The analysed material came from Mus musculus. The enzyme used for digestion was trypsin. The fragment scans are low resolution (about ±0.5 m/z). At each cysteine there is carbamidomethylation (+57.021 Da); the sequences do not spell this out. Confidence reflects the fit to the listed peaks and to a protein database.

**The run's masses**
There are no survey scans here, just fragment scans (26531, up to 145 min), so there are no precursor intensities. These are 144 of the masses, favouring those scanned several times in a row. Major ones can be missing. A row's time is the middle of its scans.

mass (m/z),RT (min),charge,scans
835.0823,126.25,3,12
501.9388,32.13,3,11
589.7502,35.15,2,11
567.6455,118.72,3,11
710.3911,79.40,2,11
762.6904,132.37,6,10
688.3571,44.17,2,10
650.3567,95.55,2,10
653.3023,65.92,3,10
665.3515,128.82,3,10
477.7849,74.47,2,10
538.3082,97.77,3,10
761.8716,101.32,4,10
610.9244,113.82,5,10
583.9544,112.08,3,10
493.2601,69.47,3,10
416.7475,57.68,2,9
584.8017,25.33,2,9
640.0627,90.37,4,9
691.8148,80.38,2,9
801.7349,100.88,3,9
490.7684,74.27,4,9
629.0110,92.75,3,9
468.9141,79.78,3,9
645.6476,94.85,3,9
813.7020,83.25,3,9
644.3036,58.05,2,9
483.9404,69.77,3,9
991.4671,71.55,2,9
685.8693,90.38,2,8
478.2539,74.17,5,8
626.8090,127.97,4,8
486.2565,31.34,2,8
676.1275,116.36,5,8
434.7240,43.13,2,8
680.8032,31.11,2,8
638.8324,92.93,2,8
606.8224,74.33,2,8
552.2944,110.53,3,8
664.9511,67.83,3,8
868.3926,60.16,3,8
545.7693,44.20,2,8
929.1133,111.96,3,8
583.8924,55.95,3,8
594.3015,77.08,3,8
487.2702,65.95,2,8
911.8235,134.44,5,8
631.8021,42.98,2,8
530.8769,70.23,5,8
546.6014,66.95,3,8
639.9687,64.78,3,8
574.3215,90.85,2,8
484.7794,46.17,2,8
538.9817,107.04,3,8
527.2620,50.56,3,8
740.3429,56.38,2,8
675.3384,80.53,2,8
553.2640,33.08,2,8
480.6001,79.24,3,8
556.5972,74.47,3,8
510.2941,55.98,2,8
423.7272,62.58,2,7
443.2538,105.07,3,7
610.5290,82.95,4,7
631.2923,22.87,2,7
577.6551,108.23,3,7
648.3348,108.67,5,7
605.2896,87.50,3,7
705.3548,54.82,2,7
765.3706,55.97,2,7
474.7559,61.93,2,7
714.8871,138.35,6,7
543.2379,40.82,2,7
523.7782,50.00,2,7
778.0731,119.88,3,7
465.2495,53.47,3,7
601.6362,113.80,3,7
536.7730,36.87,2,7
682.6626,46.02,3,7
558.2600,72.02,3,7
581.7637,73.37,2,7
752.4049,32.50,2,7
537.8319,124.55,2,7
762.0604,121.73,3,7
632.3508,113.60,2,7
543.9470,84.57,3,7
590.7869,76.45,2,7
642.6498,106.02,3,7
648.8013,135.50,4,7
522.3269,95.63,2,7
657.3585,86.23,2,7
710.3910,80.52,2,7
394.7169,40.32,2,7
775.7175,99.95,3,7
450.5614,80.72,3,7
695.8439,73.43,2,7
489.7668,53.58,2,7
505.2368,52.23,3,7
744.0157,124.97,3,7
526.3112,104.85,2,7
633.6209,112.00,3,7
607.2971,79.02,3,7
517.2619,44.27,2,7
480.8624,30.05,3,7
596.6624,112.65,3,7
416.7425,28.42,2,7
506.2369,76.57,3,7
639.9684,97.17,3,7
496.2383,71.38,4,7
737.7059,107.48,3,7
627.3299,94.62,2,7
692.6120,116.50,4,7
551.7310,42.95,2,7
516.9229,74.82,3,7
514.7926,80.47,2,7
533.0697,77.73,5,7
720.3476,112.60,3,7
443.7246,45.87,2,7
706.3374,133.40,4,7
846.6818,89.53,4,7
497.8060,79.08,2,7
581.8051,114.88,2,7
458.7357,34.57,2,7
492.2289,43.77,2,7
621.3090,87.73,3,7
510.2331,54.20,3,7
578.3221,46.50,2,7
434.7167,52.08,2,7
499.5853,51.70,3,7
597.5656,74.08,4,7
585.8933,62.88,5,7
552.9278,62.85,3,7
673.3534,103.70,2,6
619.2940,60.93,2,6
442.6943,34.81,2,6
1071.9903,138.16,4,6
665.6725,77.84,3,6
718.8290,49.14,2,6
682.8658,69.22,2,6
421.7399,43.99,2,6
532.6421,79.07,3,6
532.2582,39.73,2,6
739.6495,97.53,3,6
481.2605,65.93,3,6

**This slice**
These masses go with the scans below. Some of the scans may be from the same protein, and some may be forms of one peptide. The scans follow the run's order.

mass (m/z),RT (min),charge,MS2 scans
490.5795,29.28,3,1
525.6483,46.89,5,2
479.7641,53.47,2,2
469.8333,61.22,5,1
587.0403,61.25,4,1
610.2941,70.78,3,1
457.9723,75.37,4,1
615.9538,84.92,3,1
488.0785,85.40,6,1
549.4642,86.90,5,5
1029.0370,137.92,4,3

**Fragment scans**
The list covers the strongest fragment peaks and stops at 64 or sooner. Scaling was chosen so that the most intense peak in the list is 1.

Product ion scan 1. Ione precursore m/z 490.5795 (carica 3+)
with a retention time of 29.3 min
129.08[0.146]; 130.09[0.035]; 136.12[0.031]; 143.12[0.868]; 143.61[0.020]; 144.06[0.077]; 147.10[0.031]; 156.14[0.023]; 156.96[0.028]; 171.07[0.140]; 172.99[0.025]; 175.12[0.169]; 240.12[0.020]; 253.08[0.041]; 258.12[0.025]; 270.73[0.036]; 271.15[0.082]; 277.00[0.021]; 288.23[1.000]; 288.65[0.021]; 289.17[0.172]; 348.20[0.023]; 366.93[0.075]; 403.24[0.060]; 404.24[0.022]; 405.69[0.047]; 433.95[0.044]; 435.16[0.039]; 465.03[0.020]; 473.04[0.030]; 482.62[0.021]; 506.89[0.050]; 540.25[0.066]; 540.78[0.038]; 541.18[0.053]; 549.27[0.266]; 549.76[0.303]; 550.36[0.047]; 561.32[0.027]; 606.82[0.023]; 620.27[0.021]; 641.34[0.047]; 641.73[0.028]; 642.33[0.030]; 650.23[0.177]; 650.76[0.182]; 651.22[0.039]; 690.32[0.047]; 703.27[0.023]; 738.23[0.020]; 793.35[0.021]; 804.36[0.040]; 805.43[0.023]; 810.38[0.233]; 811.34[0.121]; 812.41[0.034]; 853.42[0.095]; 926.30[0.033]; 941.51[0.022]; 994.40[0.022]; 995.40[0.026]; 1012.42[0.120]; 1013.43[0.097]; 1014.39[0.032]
Fragment ions:
175.12 y(1) +R
288.23 y(2) +L
403.24 y(3) +D
540.25 y(4) +H
703.27 y(5) +Y
804.36 y(6) +T
549.76 y(8)²⁺ +HR
606.82 y(9)²⁺ +D
650.76 y(10)²⁺ +S
171.07 b(2) +GL
258.12 b(3) +S
240.12 b(3)-H2O
143.12 a(2)
136.12 immonium Y
404.24 y(3)+i
805.43 y(6)+i
Proposed peptide: GLSDHRTYHDLR
Est. probability: 0.99
Source protein: Alpha-2-HS-glycoprotein (Ahsg, P29699)

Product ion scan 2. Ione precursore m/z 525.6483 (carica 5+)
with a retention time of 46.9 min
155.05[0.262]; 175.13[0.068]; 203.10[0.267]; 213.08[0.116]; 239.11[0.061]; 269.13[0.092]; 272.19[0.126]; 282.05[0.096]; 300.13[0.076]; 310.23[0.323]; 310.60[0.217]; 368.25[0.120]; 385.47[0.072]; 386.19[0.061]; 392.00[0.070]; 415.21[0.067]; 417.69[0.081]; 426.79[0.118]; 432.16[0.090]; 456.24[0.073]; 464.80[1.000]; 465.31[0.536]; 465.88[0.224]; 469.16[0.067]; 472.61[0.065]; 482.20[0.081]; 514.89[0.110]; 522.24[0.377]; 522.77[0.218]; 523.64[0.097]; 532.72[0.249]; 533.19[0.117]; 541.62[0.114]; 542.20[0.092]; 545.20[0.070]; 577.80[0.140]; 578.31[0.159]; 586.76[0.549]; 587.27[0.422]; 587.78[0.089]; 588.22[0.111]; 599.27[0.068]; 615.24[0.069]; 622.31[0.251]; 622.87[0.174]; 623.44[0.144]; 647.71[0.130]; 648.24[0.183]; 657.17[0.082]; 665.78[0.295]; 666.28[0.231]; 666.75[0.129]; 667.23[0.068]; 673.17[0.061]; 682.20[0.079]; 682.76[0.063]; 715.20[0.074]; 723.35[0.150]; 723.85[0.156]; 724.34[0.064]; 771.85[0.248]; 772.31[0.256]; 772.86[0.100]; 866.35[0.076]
Fragment ions:
175.13 y(1) +R
272.19 y(2) +P
432.16 y(3) +C
545.20 y(4) +L
464.80 y(7)²⁺ +VRK
586.76 y(9)²⁺ +ED
622.31 y(10)²⁺ +A
665.78 y(11)²⁺ +S
723.85 y(12)²⁺ +D
772.31 y(13)²⁺ +P
368.25 b(3) +VMH
469.16 b(4) +T
648.24 b(11)²⁺
213.08 b(2)-H2O
203.10 a(2)
522.24 precursor-H2O⁵⁺
Proposed peptide: VMHTQCHSTPDSAEDVRKLCPR
Est. probability: 0.99
Source protein: Alpha-2-HS-glycoprotein (Ahsg, P29699)

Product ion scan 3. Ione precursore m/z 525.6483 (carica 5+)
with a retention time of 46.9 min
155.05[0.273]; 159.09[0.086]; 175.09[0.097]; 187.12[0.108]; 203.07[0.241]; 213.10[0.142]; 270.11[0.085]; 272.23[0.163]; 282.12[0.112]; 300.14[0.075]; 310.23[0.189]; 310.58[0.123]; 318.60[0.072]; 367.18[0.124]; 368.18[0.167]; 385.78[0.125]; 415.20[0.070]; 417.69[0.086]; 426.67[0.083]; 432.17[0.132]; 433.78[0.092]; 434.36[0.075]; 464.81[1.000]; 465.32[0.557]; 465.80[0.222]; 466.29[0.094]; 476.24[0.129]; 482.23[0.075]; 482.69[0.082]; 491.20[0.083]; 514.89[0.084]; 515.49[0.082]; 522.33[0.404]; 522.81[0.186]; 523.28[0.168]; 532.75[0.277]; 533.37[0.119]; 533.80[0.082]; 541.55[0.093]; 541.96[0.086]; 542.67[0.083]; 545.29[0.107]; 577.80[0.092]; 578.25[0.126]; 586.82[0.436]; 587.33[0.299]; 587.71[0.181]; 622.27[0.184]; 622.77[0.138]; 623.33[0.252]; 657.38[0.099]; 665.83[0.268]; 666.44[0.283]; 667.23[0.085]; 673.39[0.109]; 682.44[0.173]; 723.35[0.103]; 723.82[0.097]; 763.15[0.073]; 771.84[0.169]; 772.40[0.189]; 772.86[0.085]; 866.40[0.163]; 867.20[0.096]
Same precursor as scan 2 and at about the same time. The peaks in common include scan 2's y(2), y(3), y(4), y(7)²⁺, y(9)²⁺, y(11)²⁺, y(12)²⁺ and y(13)²⁺.
Fragment ions:
175.09 y(1) +R
272.23 y(2) +P
432.17 y(3) +C
545.29 y(4) +L
673.39 y(5) +K
464.81 y(7)²⁺ +VR
586.82 y(9)²⁺ +ED
665.83 y(11)²⁺ +SA
723.35 y(12)²⁺ +D
771.84 y(13)²⁺ +P
368.18 b(3) +VMH
491.20 b(8)²⁺
541.96 b(9)²⁺ +T
763.15 y(13)-H2O²⁺
213.10 b(2)-H2O
203.07 a(2)
866.40 y(15)²⁺ or a(7)
Proposed peptide: VMHTQCHSTPDSAEDVRKLCPR
Est. probability: 0.99
Source protein: Alpha-2-HS-glycoprotein (Ahsg, P29699)

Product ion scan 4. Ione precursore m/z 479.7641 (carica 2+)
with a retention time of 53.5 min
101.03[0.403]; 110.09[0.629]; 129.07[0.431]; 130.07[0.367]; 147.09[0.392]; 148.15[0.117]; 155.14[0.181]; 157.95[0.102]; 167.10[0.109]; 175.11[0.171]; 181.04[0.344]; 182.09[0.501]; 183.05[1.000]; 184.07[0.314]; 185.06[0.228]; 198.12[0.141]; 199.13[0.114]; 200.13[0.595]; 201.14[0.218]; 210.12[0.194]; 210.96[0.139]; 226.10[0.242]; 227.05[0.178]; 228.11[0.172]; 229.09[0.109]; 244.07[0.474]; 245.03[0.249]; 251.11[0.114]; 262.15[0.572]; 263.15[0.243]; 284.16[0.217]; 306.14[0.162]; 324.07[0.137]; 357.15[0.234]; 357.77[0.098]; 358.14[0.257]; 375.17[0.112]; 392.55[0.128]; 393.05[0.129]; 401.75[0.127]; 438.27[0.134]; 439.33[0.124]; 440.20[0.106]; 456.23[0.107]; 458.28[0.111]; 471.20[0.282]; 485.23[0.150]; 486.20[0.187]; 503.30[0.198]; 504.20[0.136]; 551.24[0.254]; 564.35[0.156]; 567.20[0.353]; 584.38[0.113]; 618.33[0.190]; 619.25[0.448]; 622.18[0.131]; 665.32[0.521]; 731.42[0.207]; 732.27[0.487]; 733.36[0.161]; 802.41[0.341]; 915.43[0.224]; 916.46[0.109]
Fragment ions:
147.09 y(1) +K
262.15 y(2) +D
375.17 y(3) +I
503.30 y(4) +Q
618.33 y(5) +N[Deamidated]
731.42 y(6) +L
456.23 b(4)
584.38 b(5) +Q
129.07 y(1)-H2O
485.23 y(4)-H2O
210.12 b(2)-H2O
324.07 b(3)-NH3
438.27 b(4)-H2O
101.03 a(1)
200.13 a(2)
357.15 y(3)-H2O or y(6)-H2O²⁺
Proposed peptide: QVLN[Deamidated]QIDK
Est. probability: 0.99
Source protein: Alpha-2-HS-glycoprotein (Ahsg, P29699)

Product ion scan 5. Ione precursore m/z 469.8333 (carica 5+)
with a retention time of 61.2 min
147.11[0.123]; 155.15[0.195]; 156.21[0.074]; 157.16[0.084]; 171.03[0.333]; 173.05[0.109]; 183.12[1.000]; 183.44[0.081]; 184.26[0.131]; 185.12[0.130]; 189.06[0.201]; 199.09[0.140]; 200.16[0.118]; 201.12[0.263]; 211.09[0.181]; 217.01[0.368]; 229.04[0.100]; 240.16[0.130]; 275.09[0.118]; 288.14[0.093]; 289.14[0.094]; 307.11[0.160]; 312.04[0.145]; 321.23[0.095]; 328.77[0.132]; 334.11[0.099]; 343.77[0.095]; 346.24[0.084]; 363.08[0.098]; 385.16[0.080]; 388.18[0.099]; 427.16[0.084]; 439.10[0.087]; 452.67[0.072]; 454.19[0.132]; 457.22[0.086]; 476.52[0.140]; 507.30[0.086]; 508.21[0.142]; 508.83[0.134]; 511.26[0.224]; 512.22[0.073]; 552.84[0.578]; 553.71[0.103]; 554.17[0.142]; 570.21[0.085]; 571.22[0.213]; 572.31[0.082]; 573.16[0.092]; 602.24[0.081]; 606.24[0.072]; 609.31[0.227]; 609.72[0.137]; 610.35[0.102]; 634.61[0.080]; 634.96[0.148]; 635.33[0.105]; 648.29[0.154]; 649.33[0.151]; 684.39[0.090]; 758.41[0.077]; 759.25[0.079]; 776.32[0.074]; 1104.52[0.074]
Fragment ions:
147.11 y(1) +K
307.11 y(2) +C
454.19 y(3) +F
511.26 y(4) +G
648.29 y(5) +H
776.32 y(6) +Q
452.67 y(7)²⁺ +K
1104.52 y(9) +AE
552.84 y(9)²⁺
609.31 y(10)²⁺ +L
602.24 y(15)³⁺
634.61 y(16)³⁺ +P
229.04 b(2) +EV
289.14 y(2)-H2O
758.41 y(6)-H2O
759.25 y(6)-NH3
211.09 b(2)-H2O
427.16 b(4)-H2O
201.12 a(2)
512.22 y(4)+i
Proposed peptide: EVTDPAKCNLLAEKQHGFCK
Est. probability: 0.99
Source protein: Alpha-2-HS-glycoprotein (Ahsg, P29699)

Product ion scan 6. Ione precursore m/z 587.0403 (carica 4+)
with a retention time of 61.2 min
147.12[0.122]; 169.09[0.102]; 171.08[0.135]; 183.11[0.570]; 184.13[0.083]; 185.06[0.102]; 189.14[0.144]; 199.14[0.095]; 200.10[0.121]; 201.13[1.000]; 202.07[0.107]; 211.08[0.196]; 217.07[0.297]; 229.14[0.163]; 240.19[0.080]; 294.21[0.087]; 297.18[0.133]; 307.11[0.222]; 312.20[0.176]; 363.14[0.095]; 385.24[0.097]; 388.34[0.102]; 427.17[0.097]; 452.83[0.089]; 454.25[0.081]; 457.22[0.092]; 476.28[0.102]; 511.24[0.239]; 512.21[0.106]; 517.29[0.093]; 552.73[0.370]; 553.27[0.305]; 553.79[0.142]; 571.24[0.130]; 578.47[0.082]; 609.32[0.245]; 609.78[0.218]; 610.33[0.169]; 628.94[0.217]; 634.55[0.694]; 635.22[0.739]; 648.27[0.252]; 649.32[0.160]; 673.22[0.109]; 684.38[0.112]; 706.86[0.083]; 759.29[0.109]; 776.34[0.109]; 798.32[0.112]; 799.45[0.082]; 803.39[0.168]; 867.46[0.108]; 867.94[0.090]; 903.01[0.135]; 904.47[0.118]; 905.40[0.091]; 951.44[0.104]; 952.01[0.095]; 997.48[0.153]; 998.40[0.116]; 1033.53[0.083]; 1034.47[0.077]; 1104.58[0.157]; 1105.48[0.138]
Same neutral mass as scan 5, in a different charge state and at about the same time. Recurring here: scan 5's y(4), y(5), y(6), y(7)²⁺, y(9), y(9)²⁺, y(10)²⁺ and y(16)³⁺.
Fragment ions:
147.12 y(1) +K
307.11 y(2) +C
454.25 y(3) +F
511.24 y(4) +G
648.27 y(5) +H
776.34 y(6) +Q
904.47 y(7) +K
452.83 y(7)²⁺
1033.53 y(8) +E
517.29 y(8)²⁺
1104.58 y(9) +A
552.73 y(9)²⁺
609.32 y(10)²⁺ +L
951.44 y(16)²⁺
634.55 y(16)³⁺
229.14 b(2) +EV
759.29 y(6)-NH3
211.08 b(2)-H2O
312.20 b(3)-H2O
427.17 b(4)-H2O
997.48 b(9)-H2O
201.13 a(2)
512.21 y(4)+i
1105.48 y(9)+i
Proposed peptide: EVTDPAKCNLLAEKQHGFCK
Est. probability: 0.99
Source protein: Alpha-2-HS-glycoprotein (Ahsg, P29699)

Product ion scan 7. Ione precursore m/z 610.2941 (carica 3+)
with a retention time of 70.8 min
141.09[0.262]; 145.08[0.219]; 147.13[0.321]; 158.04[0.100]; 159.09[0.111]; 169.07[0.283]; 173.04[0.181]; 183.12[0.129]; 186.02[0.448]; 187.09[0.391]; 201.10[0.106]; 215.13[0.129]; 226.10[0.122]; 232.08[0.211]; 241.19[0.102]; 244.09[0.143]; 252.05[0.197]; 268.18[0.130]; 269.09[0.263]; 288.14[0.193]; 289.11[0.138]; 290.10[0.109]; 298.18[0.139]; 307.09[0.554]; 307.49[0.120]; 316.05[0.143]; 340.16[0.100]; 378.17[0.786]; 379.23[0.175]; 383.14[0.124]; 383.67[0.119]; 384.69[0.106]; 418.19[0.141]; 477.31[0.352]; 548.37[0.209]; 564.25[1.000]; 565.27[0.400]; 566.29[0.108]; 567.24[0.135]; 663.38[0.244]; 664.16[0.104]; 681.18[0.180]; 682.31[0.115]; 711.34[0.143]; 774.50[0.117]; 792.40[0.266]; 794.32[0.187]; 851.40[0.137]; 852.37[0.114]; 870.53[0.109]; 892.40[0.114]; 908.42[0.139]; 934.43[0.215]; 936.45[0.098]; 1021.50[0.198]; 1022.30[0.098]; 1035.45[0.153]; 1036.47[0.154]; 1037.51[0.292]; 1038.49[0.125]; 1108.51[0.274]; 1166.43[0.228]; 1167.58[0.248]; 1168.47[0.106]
Fragment ions:
147.13 y(1) +K
307.09 y(2) +C
378.17 y(3) +A
477.31 y(4) +V
564.25 y(5) +S
663.38 y(6) +V
792.40 y(7) +E
1035.45 y(10) +GGE
186.02 b(2) +AN
567.24 b(5) +LMH
794.32 b(7) +NL
851.40 b(8) +G
908.42 b(9) +G
1037.51 b(10) +E
1166.43 b(11) +E
169.07 b(2)-NH3
158.04 a(2)
379.23 y(3)+i
565.27 y(5)+i
1038.49 b(10)+i
Proposed peptide: ANLMHNLGGEEVSVACK
Est. probability: 0.99
Source protein: Alpha-2-HS-glycoprotein (Ahsg, P29699)

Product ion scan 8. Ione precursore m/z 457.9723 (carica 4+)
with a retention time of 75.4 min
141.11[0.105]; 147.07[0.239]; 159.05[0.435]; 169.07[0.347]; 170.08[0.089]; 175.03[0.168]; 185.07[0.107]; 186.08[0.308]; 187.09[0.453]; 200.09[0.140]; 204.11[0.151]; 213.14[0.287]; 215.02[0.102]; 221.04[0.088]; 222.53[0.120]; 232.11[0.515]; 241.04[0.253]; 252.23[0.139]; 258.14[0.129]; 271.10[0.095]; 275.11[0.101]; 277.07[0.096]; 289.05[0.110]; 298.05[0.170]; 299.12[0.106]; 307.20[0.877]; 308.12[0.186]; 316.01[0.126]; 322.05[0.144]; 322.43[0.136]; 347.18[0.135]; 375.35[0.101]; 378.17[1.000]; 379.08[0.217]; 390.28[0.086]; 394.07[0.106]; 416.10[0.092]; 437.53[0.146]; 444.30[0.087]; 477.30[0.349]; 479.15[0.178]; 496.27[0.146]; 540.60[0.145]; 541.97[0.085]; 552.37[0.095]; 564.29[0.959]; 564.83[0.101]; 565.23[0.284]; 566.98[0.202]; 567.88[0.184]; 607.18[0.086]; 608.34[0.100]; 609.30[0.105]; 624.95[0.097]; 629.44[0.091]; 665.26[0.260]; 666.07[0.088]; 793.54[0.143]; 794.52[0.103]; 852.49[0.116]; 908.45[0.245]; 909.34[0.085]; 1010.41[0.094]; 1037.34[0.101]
The same neutral mass as scan 7, at another charge, but 5 min later. Recurring here: that scan's b(2), b(9), y(1), y(2), y(3), y(4) and y(5).
Fragment ions:
147.07 y(1) +K
307.20 y(2) +C
378.17 y(3) +A
477.30 y(4) +V
564.29 y(5) +S
186.08 b(2) +AN
908.45 b(9)
169.07 b(2)-NH3
271.10 a(3)
379.08 y(3)+i
909.34 b(9)+i
Proposed peptide: ANLMHNLGGEEVSVACK
Est. probability: 0.99
Source protein: Alpha-2-HS-glycoprotein (Ahsg, P29699)

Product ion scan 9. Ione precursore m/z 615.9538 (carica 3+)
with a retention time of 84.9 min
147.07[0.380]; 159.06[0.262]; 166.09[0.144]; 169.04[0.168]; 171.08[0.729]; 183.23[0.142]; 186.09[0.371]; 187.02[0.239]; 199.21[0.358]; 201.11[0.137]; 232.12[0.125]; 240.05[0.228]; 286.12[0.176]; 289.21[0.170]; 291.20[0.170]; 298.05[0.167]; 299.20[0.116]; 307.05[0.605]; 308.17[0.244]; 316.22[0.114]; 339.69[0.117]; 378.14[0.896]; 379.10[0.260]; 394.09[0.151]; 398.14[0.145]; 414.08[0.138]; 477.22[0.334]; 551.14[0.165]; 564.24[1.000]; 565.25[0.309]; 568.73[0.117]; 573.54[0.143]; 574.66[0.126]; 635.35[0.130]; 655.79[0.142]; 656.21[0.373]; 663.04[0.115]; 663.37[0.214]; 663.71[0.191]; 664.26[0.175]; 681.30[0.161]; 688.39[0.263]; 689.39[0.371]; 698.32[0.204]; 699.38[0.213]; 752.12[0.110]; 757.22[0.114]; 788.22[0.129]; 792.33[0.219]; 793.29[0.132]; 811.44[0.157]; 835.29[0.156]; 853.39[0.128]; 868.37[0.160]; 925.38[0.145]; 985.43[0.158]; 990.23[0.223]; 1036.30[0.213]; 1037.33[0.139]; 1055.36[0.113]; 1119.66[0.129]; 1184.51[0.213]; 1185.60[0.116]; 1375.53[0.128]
Against scan 7, the neutral mass is about 16.98 Da heavier. Shared peaks include scan 7's b(2), y(1), y(2), y(3), y(4), y(5), y(6) and y(7). Shifted by that mass: that scan's b(7) to 811.44, b(8) to 868.37, b(9) to 925.38.
Fragment ions:
147.07 y(1) +K
307.05 y(2) +C
378.14 y(3) +A
477.22 y(4) +V
564.24 y(5) +S
663.37 y(6) +V
792.33 y(7) +E
186.09 b(2) +AN
698.32 b(6)
811.44 b(7) +L
868.37 b(8) +G
925.38 b(9) +G
169.04 b(2)-NH3
681.30 b(6)-NH3
379.10 y(3)+i
565.25 y(5)+i
Proposed peptide: ANLM[Oxidation]HN[Deamidated]LGGEEVSVACK
Est. probability: 0.95
Source protein: Alpha-2-HS-glycoprotein (Ahsg, P29699)

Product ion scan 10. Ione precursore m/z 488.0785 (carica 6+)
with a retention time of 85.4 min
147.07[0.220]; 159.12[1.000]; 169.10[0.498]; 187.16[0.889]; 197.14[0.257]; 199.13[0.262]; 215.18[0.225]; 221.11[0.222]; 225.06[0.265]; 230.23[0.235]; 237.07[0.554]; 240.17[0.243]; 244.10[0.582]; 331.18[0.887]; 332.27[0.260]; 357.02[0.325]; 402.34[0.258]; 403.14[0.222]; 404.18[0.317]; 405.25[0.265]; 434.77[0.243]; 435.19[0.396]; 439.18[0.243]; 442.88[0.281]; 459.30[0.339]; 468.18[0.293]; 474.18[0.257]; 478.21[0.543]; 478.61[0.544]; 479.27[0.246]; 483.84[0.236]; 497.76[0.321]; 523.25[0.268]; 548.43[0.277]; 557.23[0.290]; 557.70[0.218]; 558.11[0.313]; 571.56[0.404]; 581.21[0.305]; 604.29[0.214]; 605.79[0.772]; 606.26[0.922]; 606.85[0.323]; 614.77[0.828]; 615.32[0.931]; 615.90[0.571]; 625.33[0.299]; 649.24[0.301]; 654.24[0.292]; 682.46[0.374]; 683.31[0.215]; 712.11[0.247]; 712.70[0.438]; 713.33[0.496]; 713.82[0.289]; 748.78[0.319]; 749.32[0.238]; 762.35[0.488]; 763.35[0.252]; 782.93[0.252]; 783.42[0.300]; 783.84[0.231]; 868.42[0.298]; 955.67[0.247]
Fragment ions:
147.07 y(1) +K
244.10 y(2) +P
331.18 y(3) +S
468.18 y(4) +H
581.21 y(5) +L
682.46 y(6) +T
868.42 y(8) +GE
434.77 y(8)²⁺
955.67 y(9) +S
557.23 y(11)²⁺ +SA
402.34 b(3) +TYH
497.76 b(8)²⁺
571.56 b(9)²⁺ +F
614.77 b(10)²⁺ +S
748.78 b(13)²⁺ +PVA
782.93 b(14)-H2O²⁺
237.07 a(2)
683.31 y(6)+i
Proposed peptide: TYHDLRHAFSPVASVESASGETLHSPK
Est. probability: 0.99
Source protein: Alpha-2-HS-glycoprotein (Ahsg, P29699)

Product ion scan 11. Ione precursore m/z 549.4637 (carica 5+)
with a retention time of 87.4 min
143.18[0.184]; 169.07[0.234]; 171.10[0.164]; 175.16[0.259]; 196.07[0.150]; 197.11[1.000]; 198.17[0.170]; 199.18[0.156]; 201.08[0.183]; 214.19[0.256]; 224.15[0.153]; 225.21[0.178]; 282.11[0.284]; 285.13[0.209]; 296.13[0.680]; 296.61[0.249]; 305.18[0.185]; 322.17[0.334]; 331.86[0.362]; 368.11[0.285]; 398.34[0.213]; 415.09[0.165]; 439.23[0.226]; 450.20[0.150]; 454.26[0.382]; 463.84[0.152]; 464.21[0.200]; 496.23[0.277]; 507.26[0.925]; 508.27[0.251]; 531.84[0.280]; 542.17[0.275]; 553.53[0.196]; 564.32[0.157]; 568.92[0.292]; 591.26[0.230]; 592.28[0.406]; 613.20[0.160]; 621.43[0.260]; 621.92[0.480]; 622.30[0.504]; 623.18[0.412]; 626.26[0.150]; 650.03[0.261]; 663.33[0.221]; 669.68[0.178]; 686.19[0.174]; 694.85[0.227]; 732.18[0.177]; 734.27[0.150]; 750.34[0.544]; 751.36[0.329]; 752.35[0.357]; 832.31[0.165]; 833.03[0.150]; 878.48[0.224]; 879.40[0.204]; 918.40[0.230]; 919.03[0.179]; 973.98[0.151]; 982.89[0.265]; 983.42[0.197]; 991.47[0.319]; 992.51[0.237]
Fragment ions:
175.16 y(1) +R
322.17 y(2) +F
450.20 y(3) +Q
507.26 y(4) +G
622.30 y(5) +D
750.34 y(6) +Q
878.48 y(7) +K
991.47 y(8) +L
694.85 y(11)²⁺ +FHI
832.31 y(13)²⁺ +CD
918.40 y(15)²⁺ +GD
982.89 y(16)²⁺ +E
224.15 b(2)-H2O
454.26 b(4)-H2O
591.26 b(5)-H2O
592.28 b(5)-NH3
663.33 b(6)-NH3
214.19 a(2)
305.18 y(2)-NH3 or b(5)²⁺
508.27 y(4)+i
751.36 y(6)+i
992.51 y(8)+i
Proposed peptide: QLTEHAVEGDCDFHILKQDGQFR
Est. probability: 0.99
Source protein: Alpha-2-HS-glycoprotein (Ahsg, P29699)

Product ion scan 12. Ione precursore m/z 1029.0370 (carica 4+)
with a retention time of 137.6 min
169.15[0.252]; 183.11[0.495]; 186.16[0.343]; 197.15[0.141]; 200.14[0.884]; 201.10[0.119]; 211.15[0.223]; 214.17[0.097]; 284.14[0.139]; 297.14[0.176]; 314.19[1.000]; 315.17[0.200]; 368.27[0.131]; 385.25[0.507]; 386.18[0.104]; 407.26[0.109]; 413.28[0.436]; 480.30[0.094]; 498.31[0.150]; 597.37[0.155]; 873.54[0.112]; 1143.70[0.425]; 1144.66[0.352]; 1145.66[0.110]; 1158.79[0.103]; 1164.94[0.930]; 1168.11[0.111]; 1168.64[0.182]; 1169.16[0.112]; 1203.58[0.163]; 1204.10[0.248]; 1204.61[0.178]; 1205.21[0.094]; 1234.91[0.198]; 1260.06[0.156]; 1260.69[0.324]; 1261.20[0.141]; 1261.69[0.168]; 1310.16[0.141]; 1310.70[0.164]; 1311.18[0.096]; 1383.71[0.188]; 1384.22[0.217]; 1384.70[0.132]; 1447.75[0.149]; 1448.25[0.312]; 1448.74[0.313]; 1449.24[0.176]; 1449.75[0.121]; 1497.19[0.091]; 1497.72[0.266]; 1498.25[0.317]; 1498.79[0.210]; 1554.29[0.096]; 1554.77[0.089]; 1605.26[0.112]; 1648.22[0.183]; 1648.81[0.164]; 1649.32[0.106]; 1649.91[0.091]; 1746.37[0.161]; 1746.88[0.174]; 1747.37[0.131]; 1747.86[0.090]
Fragment ions:
1143.70 y(10)
1168.11 y(21)²⁺
1203.58 y(22)²⁺ +A
1260.06 y(23)²⁺ +I
1310.16 y(24)²⁺ +V
873.54 y(24)³⁺
1447.75 y(26)²⁺ +EF
1497.72 y(27)²⁺ +V
1554.29 y(28)²⁺ +L
1648.22 y(30)²⁺ +ST
1746.37 y(32)²⁺ +PV
200.14 b(2) +AQ
314.19 b(3) +N
413.28 b(4) +V
183.11 b(2)-NH3
297.14 b(3)-NH3
385.25 a(4)
1144.66 y(10)+i
Proposed peptide: AQNVPLPVSTLVEFVIAATDCTAKEVTDPAKCNLLAEK
Est. probability: 0.90
Source protein: Alpha-2-HS-glycoprotein (Ahsg, P29699)

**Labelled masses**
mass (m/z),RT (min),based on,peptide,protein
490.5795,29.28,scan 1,GLSDHRTYHDLR,Ahsg
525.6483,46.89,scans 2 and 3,VMHTQCHSTPDSAEDVRKLCPR,Ahsg
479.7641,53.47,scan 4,QVLN[Deamidated]QIDK,Ahsg
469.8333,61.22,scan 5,EVTDPAKCNLLAEKQHGFCK,Ahsg
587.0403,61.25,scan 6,EVTDPAKCNLLAEKQHGFCK,Ahsg
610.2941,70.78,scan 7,ANLMHNLGGEEVSVACK,Ahsg
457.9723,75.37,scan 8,ANLMHNLGGEEVSVACK,Ahsg
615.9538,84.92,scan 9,ANLM[Oxidation]HN[Deamidated]LGGEEVSVACK,Ahsg
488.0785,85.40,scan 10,TYHDLRHAFSPVASVESASGETLHSPK,Ahsg
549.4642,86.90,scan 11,QLTEHAVEGDCDFHILKQDGQFR,Ahsg
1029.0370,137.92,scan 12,AQNVPLPVSTLVEFVIAATDCTAKEVTDPAKCNLLAEK,Ahsg

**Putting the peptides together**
- Scans 1, 2, 3, 4, 5, 6, 7, 8, 9, 10, 11 and 12: 8 peptides of Alpha-2-HS-glycoprotein (Ahsg, P29699). These scans cover residues 58-65, 104-148, 188-248 and 290-322 of its 345 residues.